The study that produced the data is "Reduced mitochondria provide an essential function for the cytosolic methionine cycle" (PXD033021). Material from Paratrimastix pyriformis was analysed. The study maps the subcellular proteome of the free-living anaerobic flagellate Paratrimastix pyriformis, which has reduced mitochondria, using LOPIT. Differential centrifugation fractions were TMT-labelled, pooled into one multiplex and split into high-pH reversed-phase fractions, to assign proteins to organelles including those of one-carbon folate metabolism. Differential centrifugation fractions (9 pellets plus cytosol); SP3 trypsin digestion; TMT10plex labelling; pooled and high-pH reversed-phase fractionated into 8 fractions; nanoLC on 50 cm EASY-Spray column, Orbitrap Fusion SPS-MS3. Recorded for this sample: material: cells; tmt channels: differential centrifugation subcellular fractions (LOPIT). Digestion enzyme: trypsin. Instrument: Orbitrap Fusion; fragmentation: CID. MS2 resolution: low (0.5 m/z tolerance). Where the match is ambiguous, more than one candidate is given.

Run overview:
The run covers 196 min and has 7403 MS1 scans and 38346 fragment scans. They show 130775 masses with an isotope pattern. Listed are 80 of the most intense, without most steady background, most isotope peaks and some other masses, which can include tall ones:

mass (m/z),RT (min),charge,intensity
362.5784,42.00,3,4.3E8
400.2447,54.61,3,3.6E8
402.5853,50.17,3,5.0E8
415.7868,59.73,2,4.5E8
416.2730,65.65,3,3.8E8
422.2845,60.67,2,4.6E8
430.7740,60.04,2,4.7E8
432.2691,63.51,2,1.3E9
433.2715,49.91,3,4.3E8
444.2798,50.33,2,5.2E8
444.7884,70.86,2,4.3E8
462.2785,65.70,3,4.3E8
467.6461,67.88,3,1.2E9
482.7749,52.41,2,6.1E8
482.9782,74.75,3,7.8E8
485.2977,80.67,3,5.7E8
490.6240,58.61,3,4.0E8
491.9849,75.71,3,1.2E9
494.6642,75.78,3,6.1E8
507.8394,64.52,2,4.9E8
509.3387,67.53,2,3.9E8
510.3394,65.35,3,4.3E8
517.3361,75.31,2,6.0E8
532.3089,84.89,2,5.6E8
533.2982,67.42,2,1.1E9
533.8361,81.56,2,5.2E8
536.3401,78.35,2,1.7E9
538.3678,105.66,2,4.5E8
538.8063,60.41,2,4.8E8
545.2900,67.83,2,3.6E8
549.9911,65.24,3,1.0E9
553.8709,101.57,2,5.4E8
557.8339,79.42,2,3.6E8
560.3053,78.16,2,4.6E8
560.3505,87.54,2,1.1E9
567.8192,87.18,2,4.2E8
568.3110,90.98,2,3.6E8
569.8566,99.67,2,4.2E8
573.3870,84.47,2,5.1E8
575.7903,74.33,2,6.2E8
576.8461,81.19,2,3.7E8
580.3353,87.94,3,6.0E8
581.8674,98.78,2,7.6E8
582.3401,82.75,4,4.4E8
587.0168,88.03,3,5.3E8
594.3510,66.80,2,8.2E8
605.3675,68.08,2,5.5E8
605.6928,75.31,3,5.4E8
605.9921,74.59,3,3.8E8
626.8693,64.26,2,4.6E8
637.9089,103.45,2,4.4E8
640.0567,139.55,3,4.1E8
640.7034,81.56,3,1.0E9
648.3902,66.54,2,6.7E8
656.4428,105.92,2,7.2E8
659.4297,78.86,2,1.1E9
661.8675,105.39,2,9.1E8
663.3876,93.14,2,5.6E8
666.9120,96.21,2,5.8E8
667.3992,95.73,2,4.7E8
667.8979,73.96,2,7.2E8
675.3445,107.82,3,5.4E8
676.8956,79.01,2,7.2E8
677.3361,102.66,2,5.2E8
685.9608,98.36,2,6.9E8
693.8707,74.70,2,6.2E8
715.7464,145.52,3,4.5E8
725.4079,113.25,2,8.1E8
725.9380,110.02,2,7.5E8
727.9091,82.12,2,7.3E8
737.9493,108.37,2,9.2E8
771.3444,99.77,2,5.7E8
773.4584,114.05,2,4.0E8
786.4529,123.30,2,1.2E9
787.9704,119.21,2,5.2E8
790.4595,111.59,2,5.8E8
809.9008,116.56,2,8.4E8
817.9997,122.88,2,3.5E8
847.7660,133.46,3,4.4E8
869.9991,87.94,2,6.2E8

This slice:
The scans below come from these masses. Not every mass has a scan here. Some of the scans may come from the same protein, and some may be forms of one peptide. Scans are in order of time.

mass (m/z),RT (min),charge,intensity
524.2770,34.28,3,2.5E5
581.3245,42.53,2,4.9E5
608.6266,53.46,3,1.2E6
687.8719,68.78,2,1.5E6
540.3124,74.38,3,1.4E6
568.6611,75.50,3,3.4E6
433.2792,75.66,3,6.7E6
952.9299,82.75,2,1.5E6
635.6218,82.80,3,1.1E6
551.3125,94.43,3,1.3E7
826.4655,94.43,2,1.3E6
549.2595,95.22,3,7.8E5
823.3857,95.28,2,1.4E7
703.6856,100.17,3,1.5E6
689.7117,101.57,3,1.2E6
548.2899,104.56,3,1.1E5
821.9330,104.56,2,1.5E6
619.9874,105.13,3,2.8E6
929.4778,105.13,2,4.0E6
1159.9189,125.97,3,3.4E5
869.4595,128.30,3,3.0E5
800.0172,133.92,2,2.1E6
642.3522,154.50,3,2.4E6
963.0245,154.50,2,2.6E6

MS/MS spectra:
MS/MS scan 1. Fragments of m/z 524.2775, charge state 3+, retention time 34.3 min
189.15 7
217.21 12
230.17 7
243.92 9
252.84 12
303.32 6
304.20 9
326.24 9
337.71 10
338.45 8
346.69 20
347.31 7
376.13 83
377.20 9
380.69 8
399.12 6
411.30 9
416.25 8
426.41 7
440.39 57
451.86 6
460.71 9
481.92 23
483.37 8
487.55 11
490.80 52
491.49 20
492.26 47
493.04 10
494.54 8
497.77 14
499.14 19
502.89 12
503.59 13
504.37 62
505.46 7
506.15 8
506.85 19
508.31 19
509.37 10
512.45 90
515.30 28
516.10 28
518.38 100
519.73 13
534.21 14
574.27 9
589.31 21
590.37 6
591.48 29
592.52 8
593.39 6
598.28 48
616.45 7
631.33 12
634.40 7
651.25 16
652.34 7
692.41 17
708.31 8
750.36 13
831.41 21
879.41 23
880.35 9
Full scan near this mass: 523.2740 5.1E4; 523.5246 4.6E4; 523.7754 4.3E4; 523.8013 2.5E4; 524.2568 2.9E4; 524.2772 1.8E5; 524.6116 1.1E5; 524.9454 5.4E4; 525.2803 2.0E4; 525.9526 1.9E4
Best match: HNHYVVETSQK[TMT6plex]
Confidence in the match: 99%
Interpreted peaks: y2 504.37 | y2++ 252.84 | y3 591.48 | y4 692.41 | y4++ 346.69 | y5++ 411.30 | y6++ 460.71 | b5 651.25 | b5++ 326.24 | b6 750.36 | b7 879.41 | b7++ 440.39 | b8++ 490.80 | b10++ 598.28 | y6-H2O++ 451.86 | b8-H2O++ 481.92 | b10-H2O++ 589.31 | y1 or b6++ 376.13 | b9++ or b4-H2O 534.21 | prec-H2O+++ 518.38 | y2 isotope 505.46 | y3 isotope 592.52 | b5 isotope 652.34 | b7 isotope 880.35

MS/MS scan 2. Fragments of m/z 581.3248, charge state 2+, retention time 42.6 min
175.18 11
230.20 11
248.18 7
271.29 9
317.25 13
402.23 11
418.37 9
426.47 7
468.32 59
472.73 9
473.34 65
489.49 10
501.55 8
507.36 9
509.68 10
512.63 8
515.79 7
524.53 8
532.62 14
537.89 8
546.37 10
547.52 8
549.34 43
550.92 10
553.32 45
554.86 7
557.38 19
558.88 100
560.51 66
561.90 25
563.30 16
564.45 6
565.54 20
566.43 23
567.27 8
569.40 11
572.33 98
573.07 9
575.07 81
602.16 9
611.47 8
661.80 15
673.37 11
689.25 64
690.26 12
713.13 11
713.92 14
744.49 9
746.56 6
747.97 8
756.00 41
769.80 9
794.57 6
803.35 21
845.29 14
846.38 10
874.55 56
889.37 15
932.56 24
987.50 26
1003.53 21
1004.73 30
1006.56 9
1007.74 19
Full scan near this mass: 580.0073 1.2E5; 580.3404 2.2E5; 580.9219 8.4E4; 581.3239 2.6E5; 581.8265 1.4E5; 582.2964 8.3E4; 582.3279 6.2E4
Best match: [TMT6plex]-STAAEGGALR
Confidence in the match: 99%
Interpreted peaks: y1 175.18 | y5 473.34 | y6 602.16 | y7 673.37 | y8 744.49 | y9 845.29 | b1 317.25 | b2 418.37 | b3 489.49 | b4 560.51 | b5 689.25 | b6 746.56 | b7 803.35 | b8 874.55 | b9 987.50 | prec-H2O++ 572.33 | b5 isotope 690.26

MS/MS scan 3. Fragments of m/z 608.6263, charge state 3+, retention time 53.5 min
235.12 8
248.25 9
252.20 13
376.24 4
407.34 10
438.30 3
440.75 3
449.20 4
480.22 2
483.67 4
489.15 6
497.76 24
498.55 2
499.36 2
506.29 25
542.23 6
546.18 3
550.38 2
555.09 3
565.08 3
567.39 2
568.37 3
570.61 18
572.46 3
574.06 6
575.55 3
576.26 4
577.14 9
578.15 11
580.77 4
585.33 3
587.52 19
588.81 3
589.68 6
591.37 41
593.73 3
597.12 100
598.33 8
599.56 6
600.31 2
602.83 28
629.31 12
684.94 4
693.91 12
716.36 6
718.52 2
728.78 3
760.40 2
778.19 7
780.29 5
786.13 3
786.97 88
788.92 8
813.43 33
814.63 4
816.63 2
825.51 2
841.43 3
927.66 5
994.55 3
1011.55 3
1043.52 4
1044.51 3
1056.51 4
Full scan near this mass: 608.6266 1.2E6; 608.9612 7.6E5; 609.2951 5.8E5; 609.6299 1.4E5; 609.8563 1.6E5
Best match: [TMT6plex]-NHWTENPSSGFYR
Confidence in the match: 80%
Interpreted peaks: y4 542.23 | y5 629.31 | y6 716.36 | y7 813.43 | y7++ 407.34 | y9 1056.51 | b6 1011.55 | b6++ 506.29 | b12++ 825.51 | y10-H2O++ or y10-NH3++ 570.61 | prec-H2O+++ 602.83

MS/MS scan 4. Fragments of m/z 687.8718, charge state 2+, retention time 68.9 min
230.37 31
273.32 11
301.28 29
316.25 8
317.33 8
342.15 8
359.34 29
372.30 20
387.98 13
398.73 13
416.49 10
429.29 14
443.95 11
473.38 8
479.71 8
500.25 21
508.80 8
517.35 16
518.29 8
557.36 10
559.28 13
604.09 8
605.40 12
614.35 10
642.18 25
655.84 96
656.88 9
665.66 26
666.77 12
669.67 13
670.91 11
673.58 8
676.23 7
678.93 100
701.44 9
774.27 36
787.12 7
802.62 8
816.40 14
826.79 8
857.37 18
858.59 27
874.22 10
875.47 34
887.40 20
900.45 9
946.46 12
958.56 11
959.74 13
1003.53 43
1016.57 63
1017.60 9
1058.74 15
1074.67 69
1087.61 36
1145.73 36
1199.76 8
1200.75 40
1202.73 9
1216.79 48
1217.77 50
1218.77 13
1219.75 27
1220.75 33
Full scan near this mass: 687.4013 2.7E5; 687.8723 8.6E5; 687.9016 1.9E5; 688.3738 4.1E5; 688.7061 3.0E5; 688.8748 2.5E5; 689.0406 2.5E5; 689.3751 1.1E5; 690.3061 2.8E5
Best match: [TMT6plex]-AAGAGGC[Carbamidomethyl]LEAIR
Confidence in the match: 99%
Interpreted peaks: y3 359.34 | y8 875.47 | y9 946.46 | y10 1003.53 | y11 1074.67 | b1 301.28 | b2 372.30 | b3 429.29 | b4 500.25 | b5 557.36 | b6 614.35 | b8 887.40 | b9 1016.57 | b10 1087.61 | b11 1200.75 | y3-NH3 342.15 | a1 273.32 | prec-H2O++ 678.93 | b9 isotope 1017.60

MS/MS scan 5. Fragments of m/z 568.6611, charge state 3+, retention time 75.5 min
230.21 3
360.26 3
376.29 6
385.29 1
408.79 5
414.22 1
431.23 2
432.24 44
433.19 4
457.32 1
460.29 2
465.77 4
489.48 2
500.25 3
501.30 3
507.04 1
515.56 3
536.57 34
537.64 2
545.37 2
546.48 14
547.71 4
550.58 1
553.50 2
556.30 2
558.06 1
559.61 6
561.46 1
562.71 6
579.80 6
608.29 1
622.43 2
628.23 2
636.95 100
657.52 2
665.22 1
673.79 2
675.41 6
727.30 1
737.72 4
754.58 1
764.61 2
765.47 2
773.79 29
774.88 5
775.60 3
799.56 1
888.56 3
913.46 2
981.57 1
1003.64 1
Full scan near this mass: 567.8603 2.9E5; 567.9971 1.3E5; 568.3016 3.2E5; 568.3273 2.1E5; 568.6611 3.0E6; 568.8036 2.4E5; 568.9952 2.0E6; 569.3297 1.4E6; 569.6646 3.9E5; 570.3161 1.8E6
Best match: [TMT6plex]-SDLRDNVEGLK[TMT6plex]
Confidence in the match: 99%
Interpreted peaks: y1 376.29 | y3 546.48 | y4 675.41 | y6 888.56 | y9++ 636.95 | b2 432.24 | b5++ 408.79 | b6++ 465.77 | b7++ 515.56 | b8++ 579.80 | prec-H2O+++ 562.71 | b2 isotope 433.19

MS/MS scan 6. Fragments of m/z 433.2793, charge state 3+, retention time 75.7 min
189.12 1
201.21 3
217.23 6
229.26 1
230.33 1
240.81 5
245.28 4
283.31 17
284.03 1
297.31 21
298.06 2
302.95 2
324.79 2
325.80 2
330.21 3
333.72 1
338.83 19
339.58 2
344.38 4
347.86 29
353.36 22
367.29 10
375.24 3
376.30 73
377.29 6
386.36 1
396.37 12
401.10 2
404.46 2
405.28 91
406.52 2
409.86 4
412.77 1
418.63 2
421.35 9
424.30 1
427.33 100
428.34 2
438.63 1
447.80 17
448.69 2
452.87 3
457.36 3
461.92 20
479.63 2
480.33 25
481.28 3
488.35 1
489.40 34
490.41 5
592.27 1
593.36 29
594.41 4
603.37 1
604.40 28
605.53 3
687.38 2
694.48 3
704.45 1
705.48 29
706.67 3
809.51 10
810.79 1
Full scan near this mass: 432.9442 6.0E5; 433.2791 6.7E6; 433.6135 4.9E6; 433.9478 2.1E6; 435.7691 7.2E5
Best match: [TMT6plex]-HLLTDIK[TMT6plex]
Confidence in the match: 99%
Interpreted peaks: y1 376.30 | y2 489.40 | y2++ 245.28 | y3 604.40 | y4 705.48 | y4++ 353.36 | y5++ 409.86 | b1 367.29 | b2 480.33 | b2++ 240.81 | b3 593.36 | b3++ 297.31 | b4 694.48 | b4++ 347.86 | b5 809.51 | b5++ 405.28 | b6++ 461.92 | y6-H2O++ 457.36 | b4-H2O++ 338.83 | b5-H2O++ 396.37 | prec-H2O+++ 427.33 | y1 isotope 377.29 | b2 isotope 481.28 | y2 isotope 490.41 | b3 isotope 594.41 | y3 isotope 605.53 | y4 isotope 706.67

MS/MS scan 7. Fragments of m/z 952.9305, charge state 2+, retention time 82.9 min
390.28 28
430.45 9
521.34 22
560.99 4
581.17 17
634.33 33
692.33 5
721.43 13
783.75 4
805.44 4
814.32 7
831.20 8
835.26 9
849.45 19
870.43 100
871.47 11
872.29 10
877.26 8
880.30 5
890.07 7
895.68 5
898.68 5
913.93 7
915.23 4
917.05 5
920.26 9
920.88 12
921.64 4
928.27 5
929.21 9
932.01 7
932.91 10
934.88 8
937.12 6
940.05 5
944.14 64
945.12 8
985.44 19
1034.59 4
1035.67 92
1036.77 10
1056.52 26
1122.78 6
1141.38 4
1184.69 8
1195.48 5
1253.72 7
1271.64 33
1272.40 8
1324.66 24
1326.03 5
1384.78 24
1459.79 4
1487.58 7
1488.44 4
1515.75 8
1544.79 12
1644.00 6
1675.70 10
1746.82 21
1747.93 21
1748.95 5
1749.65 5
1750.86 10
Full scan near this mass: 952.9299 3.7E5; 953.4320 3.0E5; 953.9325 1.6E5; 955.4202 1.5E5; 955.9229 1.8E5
Best match: [TMT6plex]-C[Carbamidomethyl]MLSQADC[Carbamidomethyl]EYGVSR
Confidence in the match: 99%
Interpreted peaks: y7 870.43 | y8 985.44 | y9 1056.52 | y10 1184.69 | y11 1271.64 | y12 1384.78 | y13 1515.75 | b1 390.28 | b2 521.34 | b3 634.33 | b4 721.43 | b5 849.45 | b7 1035.67 | b8 1195.48 | b9 1324.66 | b10 1487.58 | b11 1544.79 | y6-H2O 692.33 | y11-H2O 1253.72 | a10 1459.79 | prec-H2O++ 944.14 | y7 isotope 871.47 | b7 isotope 1036.77 | b10 isotope 1488.44

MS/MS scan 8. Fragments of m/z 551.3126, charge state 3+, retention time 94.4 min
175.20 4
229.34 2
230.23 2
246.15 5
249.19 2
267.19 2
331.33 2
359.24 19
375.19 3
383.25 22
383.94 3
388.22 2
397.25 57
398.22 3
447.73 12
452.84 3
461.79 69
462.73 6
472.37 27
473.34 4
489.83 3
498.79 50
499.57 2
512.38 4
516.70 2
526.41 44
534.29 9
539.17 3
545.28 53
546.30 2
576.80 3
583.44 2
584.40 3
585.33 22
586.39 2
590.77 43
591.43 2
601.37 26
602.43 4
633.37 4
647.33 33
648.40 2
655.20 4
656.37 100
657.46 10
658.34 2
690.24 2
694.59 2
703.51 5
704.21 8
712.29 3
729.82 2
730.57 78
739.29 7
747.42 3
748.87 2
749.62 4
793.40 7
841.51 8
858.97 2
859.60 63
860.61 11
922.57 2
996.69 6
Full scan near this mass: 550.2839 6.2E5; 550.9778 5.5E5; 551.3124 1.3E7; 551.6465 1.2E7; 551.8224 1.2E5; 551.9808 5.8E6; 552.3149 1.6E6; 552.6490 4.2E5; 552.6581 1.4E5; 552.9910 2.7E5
Best match: [TMT6plex]-EILAHEEELLAR
Confidence in the match: 99%
Interpreted peaks: y1 175.20 | y2 246.15 | y5 601.37 | y6 730.57 | y7 859.60 | y8 996.69 | y8++ 498.79 | y9++ 534.29 | b3 585.33 | b4 656.37 | b5 793.40 | b5++ 397.25 | b6 922.57 | b6++ 461.79 | b7++ 526.41 | b10++ 704.21 | y5-H2O 583.44 | y5-NH3 584.40 | a1 331.33 | y3 or b1 359.24 | y4 or b2 472.37 | y10++ or b8++ 590.77 | b9++ or y11++ 647.33 | prec-H2O+++ 545.28 | b3 isotope 586.39 | y5 isotope 602.43 | b4 isotope 657.46 | y7 isotope 860.61

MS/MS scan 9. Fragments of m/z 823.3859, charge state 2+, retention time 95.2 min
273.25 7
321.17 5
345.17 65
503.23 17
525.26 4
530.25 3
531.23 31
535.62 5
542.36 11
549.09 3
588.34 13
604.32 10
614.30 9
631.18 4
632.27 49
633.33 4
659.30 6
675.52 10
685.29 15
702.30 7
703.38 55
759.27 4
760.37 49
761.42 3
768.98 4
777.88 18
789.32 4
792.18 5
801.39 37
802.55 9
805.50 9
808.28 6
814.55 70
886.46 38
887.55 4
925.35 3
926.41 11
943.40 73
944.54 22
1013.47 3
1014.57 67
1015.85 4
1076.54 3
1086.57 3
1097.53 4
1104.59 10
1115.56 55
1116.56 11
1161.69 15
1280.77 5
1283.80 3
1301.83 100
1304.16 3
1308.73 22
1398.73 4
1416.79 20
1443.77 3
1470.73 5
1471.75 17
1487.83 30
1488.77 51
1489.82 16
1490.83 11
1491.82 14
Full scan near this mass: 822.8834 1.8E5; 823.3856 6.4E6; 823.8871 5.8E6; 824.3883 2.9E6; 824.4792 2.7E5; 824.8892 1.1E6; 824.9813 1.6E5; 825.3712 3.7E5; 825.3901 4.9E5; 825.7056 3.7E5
Best match: [TMT6plex]-DWTAGPSC[Carbamidomethyl]GFYR
Confidence in the match: 99%
Interpreted peaks: y4 542.36 | y5 702.30 | y6 789.32 | y7 886.46 | y8 943.40 | y9 1014.57 | y10 1115.56 | y11 1301.83 | b1 345.17 | b2 531.23 | b3 632.27 | b4 703.38 | b5 760.37 | b8 1104.59 | b9 1161.69 | b10 1308.73 | b11 1471.75 | y2-NH3 321.17 | y4-NH3 525.26 | y8-H2O 925.35 | y10-H2O 1097.53 | y11-H2O 1283.80 | b3-H2O 614.30 | b8-H2O 1086.57 | a2 503.23 | a3 604.32 | a4 675.52 | a8 1076.54 | a10 1280.77 | a11 1443.77 | b4-H2O or y5-NH3 685.29 | y8-NH3 or b7-H2O 926.41 | prec-H2O++ 814.55 | b3 isotope 633.33 | b5 isotope 761.42 | y7 isotope 887.55 | y10 isotope 1116.56

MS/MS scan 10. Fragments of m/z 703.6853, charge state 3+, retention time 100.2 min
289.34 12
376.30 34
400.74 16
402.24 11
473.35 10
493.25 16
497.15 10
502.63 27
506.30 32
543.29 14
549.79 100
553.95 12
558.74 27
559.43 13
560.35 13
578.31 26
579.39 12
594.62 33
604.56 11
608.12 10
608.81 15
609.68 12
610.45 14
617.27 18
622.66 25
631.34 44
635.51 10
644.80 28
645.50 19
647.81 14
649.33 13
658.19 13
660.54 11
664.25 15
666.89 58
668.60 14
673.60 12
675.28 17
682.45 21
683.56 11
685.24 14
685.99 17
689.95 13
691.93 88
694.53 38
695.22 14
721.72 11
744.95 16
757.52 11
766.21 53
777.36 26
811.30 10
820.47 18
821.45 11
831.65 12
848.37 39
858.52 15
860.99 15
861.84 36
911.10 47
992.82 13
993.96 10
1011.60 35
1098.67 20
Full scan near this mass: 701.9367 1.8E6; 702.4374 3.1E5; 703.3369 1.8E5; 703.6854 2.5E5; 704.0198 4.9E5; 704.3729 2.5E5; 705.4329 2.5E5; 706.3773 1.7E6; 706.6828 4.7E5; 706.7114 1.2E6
Best match: [TMT6plex]-ALEC[Carbamidomethyl]PANLYAC[Carbamidomethyl]SQLNR
Confidence in the match: 90%
Interpreted peaks: y2 289.34 | y3 402.24 | y5 617.27 | y6 777.36 | y7 848.37 | y8 1011.60 | y8++ 506.30 | b3 543.29 | b8 1098.67 | b8++ 549.79 | b9++ 631.34 | b10++ 666.89 | b14++ 911.10

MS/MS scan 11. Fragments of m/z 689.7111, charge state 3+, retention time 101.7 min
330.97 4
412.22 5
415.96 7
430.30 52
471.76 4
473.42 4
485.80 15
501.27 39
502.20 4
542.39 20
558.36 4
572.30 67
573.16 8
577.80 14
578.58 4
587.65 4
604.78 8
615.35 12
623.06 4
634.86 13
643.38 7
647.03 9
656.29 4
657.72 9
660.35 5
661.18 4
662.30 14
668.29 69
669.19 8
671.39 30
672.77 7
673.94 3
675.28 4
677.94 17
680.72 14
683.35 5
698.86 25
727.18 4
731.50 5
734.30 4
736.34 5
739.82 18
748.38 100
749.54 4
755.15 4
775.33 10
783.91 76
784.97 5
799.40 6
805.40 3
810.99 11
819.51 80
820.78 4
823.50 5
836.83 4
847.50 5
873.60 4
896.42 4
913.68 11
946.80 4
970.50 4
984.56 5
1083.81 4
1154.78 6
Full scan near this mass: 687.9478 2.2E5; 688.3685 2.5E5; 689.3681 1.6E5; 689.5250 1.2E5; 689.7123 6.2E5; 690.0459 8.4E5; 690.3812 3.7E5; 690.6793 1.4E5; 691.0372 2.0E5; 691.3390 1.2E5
Best match: [TMT6plex]-LHDDIFLANQVAAPTGR
Confidence in the match: 99%
Interpreted peaks: y4 430.30 | y5 501.27 | y6 572.30 | y7 671.39 | y8 799.40 | y10 984.56 | y12++ 623.06 | b5 823.50 | b6 970.50 | b6++ 485.80 | b7++ 542.39 | b8 1154.78 | b8++ 577.80 | b9++ 634.86 | b10++ 698.86 | b11++ 748.38 | b12++ 783.91 | b13++ 819.51 | y9-NH3 896.42 | b5-H2O 805.40 | b11-H2O++ or b11-NH3++ 739.82 | b12-H2O++ or b12-NH3++ 775.33 | y5 isotope 502.20 | y6 isotope 573.16

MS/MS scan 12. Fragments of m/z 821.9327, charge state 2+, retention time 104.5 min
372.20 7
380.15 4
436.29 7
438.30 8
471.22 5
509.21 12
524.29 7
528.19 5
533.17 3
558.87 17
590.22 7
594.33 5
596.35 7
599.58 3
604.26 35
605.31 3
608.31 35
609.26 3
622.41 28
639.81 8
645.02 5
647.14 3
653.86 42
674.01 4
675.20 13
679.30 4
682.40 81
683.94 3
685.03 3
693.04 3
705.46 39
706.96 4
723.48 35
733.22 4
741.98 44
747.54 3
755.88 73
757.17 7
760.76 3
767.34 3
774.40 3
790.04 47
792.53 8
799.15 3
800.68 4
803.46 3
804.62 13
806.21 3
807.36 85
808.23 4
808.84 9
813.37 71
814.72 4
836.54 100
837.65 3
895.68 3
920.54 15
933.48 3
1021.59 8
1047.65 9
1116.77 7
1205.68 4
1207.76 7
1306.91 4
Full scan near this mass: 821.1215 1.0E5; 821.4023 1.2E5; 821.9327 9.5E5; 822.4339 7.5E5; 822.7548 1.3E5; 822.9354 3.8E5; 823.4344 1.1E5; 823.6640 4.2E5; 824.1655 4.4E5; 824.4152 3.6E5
Best match: [TMT6plex]-AHALTLPNC[Carbamidomethyl]VGFN
Confidence in the match: 99%
Interpreted peaks: y4 436.29 | y5 596.35 | y7 807.36 | y8 920.54 | y9 1021.59 | y11 1205.68 | b2 438.30 | b3 509.21 | b4 622.41 | b5 723.48 | b6 836.54 | b7 933.48 | b8 1047.65 | b9 1207.76 | b10++ 653.86 | b11++ 682.40 | b12++ 755.88 | b5-H2O 705.46 | a4 594.33 | b9++ or b4-H2O 604.26 | prec-H2O++ 813.37 | y7 isotope 808.23 | b6 isotope 837.65

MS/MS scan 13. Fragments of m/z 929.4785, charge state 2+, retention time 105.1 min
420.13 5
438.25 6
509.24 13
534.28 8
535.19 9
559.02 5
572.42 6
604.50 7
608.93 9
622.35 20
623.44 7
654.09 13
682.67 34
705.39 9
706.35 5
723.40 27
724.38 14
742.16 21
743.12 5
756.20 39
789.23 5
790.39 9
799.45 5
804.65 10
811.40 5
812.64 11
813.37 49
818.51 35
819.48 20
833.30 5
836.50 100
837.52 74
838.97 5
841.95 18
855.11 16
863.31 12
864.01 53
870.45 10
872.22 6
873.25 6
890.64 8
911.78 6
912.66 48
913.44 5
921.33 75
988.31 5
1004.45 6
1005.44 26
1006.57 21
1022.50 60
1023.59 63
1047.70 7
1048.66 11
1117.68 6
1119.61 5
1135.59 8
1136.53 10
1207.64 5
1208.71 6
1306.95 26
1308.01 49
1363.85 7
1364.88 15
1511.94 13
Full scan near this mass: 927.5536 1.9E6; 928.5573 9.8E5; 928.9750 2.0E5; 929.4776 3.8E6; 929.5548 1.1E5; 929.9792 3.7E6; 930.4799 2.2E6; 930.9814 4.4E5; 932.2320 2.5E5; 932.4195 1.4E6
Relative to scan 12, the neutral mass is about 215.09 Da heavier. Shared peaks include scan 12's b4, b5, b6, b8, b9, b10++, b11++ and b12++. Moved by the same mass: scan 12's y5 to 811.40 (y7 here), y7 to 1022.50 (y9 here), y8 to 1135.59 (y10 here).
Best match: [TMT6plex]-AHALTLPNC[Carbamidomethyl]VGFNTN
Confidence in the match: 99%
Interpreted peaks: y7 811.40 | y9 1022.50 | y10 1135.59 | b2 438.25 | b3 509.24 | b4 622.35 | b5 723.40 | b6 836.50 | b8 1047.70 | b9 1207.64 | b10++ 654.09 | b11 1363.85 | b11++ 682.67 | b12++ 756.20 | b13++ 813.37 | y5-H2O 534.28 | y5-NH3 535.19 | y9-H2O 1004.45 | y9-NH3 1005.44 | b2-H2O 420.13 | b5-H2O 705.39 | b6-H2O 818.51 | prec-NH3++ 921.33 | b4 isotope 623.44 | b5 isotope 724.38 | b6-H2O isotope 819.48 | y9-NH3 isotope 1006.57

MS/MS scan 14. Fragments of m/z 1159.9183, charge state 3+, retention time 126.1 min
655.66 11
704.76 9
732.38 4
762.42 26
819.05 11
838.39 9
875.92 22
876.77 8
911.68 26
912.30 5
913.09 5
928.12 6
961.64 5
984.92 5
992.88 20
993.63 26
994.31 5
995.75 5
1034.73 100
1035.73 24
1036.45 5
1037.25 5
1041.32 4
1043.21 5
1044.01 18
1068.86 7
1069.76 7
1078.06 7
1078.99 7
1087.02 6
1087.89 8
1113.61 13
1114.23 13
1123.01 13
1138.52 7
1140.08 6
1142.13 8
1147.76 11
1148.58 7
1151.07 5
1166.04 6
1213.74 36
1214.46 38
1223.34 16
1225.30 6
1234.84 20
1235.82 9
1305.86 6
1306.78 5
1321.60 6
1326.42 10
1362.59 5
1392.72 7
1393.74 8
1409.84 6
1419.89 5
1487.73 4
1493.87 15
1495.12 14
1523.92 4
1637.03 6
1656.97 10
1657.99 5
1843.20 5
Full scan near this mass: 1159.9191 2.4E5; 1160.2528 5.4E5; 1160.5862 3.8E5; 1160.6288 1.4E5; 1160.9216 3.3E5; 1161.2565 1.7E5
Best match: [TMT6plex]-GK[TMT6plex]EEEYDVDINAYTSASLPVTGFEGATR
Confidence in the match: 99%
Interpreted peaks: y8 838.39 | y10 1034.73 | y11 1147.76 | y12 1234.84 | y13 1305.86 | y14 1392.72 | y15 1493.87 | y16 1656.97 | b7++ 655.66 | b9 1523.92 | b9++ 762.42 | b10 1637.03 | b10++ 819.05 | b12++ 911.68 | b14++ 1044.01 | b16++ 1123.01 | b16-H2O++ 1113.61 | b18-H2O++ 1213.74 | y11 isotope 1148.58 | y12 isotope 1235.82 | y13 isotope 1306.78 | y16 isotope 1657.99

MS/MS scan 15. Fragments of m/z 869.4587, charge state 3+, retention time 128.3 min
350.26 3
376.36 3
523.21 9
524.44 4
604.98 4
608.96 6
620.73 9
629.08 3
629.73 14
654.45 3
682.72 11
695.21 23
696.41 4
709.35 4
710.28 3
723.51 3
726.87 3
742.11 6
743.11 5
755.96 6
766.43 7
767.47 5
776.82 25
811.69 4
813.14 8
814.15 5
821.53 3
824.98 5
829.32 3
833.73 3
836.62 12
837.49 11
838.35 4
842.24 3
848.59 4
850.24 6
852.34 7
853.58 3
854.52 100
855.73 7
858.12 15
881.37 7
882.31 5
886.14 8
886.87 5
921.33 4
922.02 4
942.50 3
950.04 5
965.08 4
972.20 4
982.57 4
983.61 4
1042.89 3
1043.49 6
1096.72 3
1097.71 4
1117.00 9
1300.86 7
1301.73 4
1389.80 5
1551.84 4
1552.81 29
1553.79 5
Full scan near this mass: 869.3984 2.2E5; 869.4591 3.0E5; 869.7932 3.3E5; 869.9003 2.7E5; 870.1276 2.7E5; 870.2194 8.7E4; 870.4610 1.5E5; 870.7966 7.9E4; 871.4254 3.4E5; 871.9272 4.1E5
Against scan 13, this peptide measures about 748.41 Da heavier. Shared peaks include scan 13's b5, b6, b11++, b12++ and b13++.
Best match: [TMT6plex]-AHALTLPNC[Carbamidomethyl]VGFNTN[Deamidated]GWFK[TMT6plex]
Confidence in the match: 98%
Interpreted peaks: y1 376.36 | y2 523.21 | y3 709.35 | y4 766.43 | y5 881.37 | y6 982.57 | y7 1096.72 | y13++ 886.14 | y14++ 942.50 | b5 723.51 | b6 836.62 | b11++ 682.72 | b12++ 755.96 | b13++ 813.14 | b14-H2O++ 854.52 | y5 isotope 882.31

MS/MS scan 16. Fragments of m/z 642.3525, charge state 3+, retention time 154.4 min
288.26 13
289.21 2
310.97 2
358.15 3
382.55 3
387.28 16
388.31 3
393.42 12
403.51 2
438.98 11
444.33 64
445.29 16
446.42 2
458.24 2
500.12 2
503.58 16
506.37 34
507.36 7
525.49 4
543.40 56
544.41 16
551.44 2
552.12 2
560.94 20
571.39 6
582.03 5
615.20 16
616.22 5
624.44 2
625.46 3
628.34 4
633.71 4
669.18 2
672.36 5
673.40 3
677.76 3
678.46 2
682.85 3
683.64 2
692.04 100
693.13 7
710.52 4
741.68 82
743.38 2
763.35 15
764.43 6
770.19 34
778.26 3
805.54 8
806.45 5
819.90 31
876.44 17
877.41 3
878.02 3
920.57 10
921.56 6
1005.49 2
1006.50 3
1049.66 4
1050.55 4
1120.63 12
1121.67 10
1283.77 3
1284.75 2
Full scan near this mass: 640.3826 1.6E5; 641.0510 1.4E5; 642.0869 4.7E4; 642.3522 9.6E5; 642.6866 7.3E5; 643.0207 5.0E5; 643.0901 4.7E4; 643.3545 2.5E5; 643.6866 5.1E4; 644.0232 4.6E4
Best match: [TMT6plex]-YIPC[Carbamidomethyl]LEDYVVGVIR
Confidence in the match: 99%
Interpreted peaks: y2 288.26 | y3 387.28 | y4 444.33 | y5 543.40 | y7 805.54 | y8 920.57 | y9 1049.66 | y10++ 582.03 | y12++ 710.52 | b1 393.42 | b2 506.37 | b4 763.35 | b5 876.44 | b5++ 438.98 | b6 1005.49 | b6++ 503.58 | b7 1120.63 | b7++ 560.94 | b8 1283.77 | b9++ 692.04 | b10++ 741.68 | b11++ 770.19 | b12++ 819.90 | y6-H2O 624.44 | y6-NH3 625.46 | b9-H2O++ 682.85 | y3 isotope 388.31 | y4 isotope 445.29 | b2 isotope 507.36 | y5 isotope 544.41 | b4 isotope 764.43 | y7 isotope 806.45 | b5 isotope 877.41 | y8 isotope 921.56 | b7 isotope 1121.67 | b8 isotope 1284.75

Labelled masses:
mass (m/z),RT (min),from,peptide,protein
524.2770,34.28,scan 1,HNHYVVETSQK[TMT6plex],Exosome complex exonuclease RRP40 (A0ABQ8UJU9)
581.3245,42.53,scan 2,[TMT6plex]-STAAEGGALR,Polymorphic outer membrane protein (A0ABQ8UFY3)
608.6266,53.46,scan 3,[TMT6plex]-NHWTENPSSGFYR (uncertain),"Alpha-galactosidase (A0ABQ8V192), if the peptide is right"
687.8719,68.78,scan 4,[TMT6plex]-AAGAGGC[Carbamidomethyl]LEAIR,Polymorphic outer membrane protein (A0ABQ8UFY3)
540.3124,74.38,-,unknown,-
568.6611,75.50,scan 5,[TMT6plex]-SDLRDNVEGLK[TMT6plex],Alpha-galactosidase (A0ABQ8V192)
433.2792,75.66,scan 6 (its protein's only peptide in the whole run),[TMT6plex]-HLLTDIK[TMT6plex],Signal peptidase complex subunit 2 (A0ABQ8UFU5) (rests on one peptide)
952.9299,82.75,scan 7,[TMT6plex]-C[Carbamidomethyl]MLSQADC[Carbamidomethyl]EYGVSR,Uncharacterized protein (A0ABQ8UUQ0)
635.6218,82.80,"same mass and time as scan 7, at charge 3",[TMT6plex]-C[Carbamidomethyl]MLSQADC[Carbamidomethyl]EYGVSR,Uncharacterized protein (A0ABQ8UUQ0)
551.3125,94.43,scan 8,[TMT6plex]-EILAHEEELLAR,Ribosome biogenesis protein NOP53 (A0ABQ8UM05)
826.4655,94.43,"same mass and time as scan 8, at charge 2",[TMT6plex]-EILAHEEELLAR,Ribosome biogenesis protein NOP53 (A0ABQ8UM05)
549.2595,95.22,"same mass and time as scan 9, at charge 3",[TMT6plex]-DWTAGPSC[Carbamidomethyl]GFYR,Alpha-galactosidase (A0ABQ8V192)
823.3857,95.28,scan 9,[TMT6plex]-DWTAGPSC[Carbamidomethyl]GFYR,Alpha-galactosidase (A0ABQ8V192)
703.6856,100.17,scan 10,[TMT6plex]-ALEC[Carbamidomethyl]PANLYAC[Carbamidomethyl]SQLNR,Uncharacterized protein (A0ABQ8UUQ0)
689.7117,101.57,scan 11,[TMT6plex]-LHDDIFLANQVAAPTGR,Polymorphic outer membrane protein (A0ABQ8UFY3)
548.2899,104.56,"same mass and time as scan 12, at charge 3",[TMT6plex]-AHALTLPNC[Carbamidomethyl]VGFN,Alpha-galactosidase (A0ABQ8V192)
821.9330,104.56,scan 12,[TMT6plex]-AHALTLPNC[Carbamidomethyl]VGFN,Alpha-galactosidase (A0ABQ8V192)
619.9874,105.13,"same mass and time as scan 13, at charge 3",[TMT6plex]-AHALTLPNC[Carbamidomethyl]VGFNTN,Alpha-galactosidase (A0ABQ8V192)
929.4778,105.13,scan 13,[TMT6plex]-AHALTLPNC[Carbamidomethyl]VGFNTN,Alpha-galactosidase (A0ABQ8V192)
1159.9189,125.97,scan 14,[TMT6plex]-GK[TMT6plex]EEEYDVDINAYTSASLPVTGFEGATR,Exosome complex exonuclease RRP40 (A0ABQ8UJU9)
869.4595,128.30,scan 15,[TMT6plex]-AHALTLPNC[Carbamidomethyl]VGFNTN[Deamidated]GWFK[TMT6plex],Alpha-galactosidase (A0ABQ8V192)
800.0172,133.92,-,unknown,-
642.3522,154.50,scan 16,[TMT6plex]-YIPC[Carbamidomethyl]LEDYVVGVIR,Exosome complex exonuclease RRP40 (A0ABQ8UJU9)
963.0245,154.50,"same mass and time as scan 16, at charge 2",[TMT6plex]-YIPC[Carbamidomethyl]LEDYVVGVIR,Exosome complex exonuclease RRP40 (A0ABQ8UJU9)

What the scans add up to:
- Scans 1, 14 and 16: 3 peptides of Exosome complex exonuclease RRP40 (PAPYR_6377, A0ABQ8UJU9). These scans cover residues 46-56, 58-71 and 75-102 of its 1202 residues.
- Scans 2, 4 and 11: 3 peptides of Polymorphic outer membrane protein (PAPYR_6115, A0ABQ8UFY3). These scans cover residues 414-430, 964-973 and 1146-1157 of its 1663 residues.
- Scans 5, 9, 12, 13 and 15: 5 peptides of Alpha-galactosidase (PAPYR_53, A0ABQ8V192). These scans cover residues 38-56, 99-109 and 210-221 of its 223 residues. Scan 3 may belong here too.
- Scans 7 and 10: 2 peptides of Uncharacterized protein (PAPYR_3500, A0ABQ8UUQ0). These scans cover residues 14-43 of its 265 residues.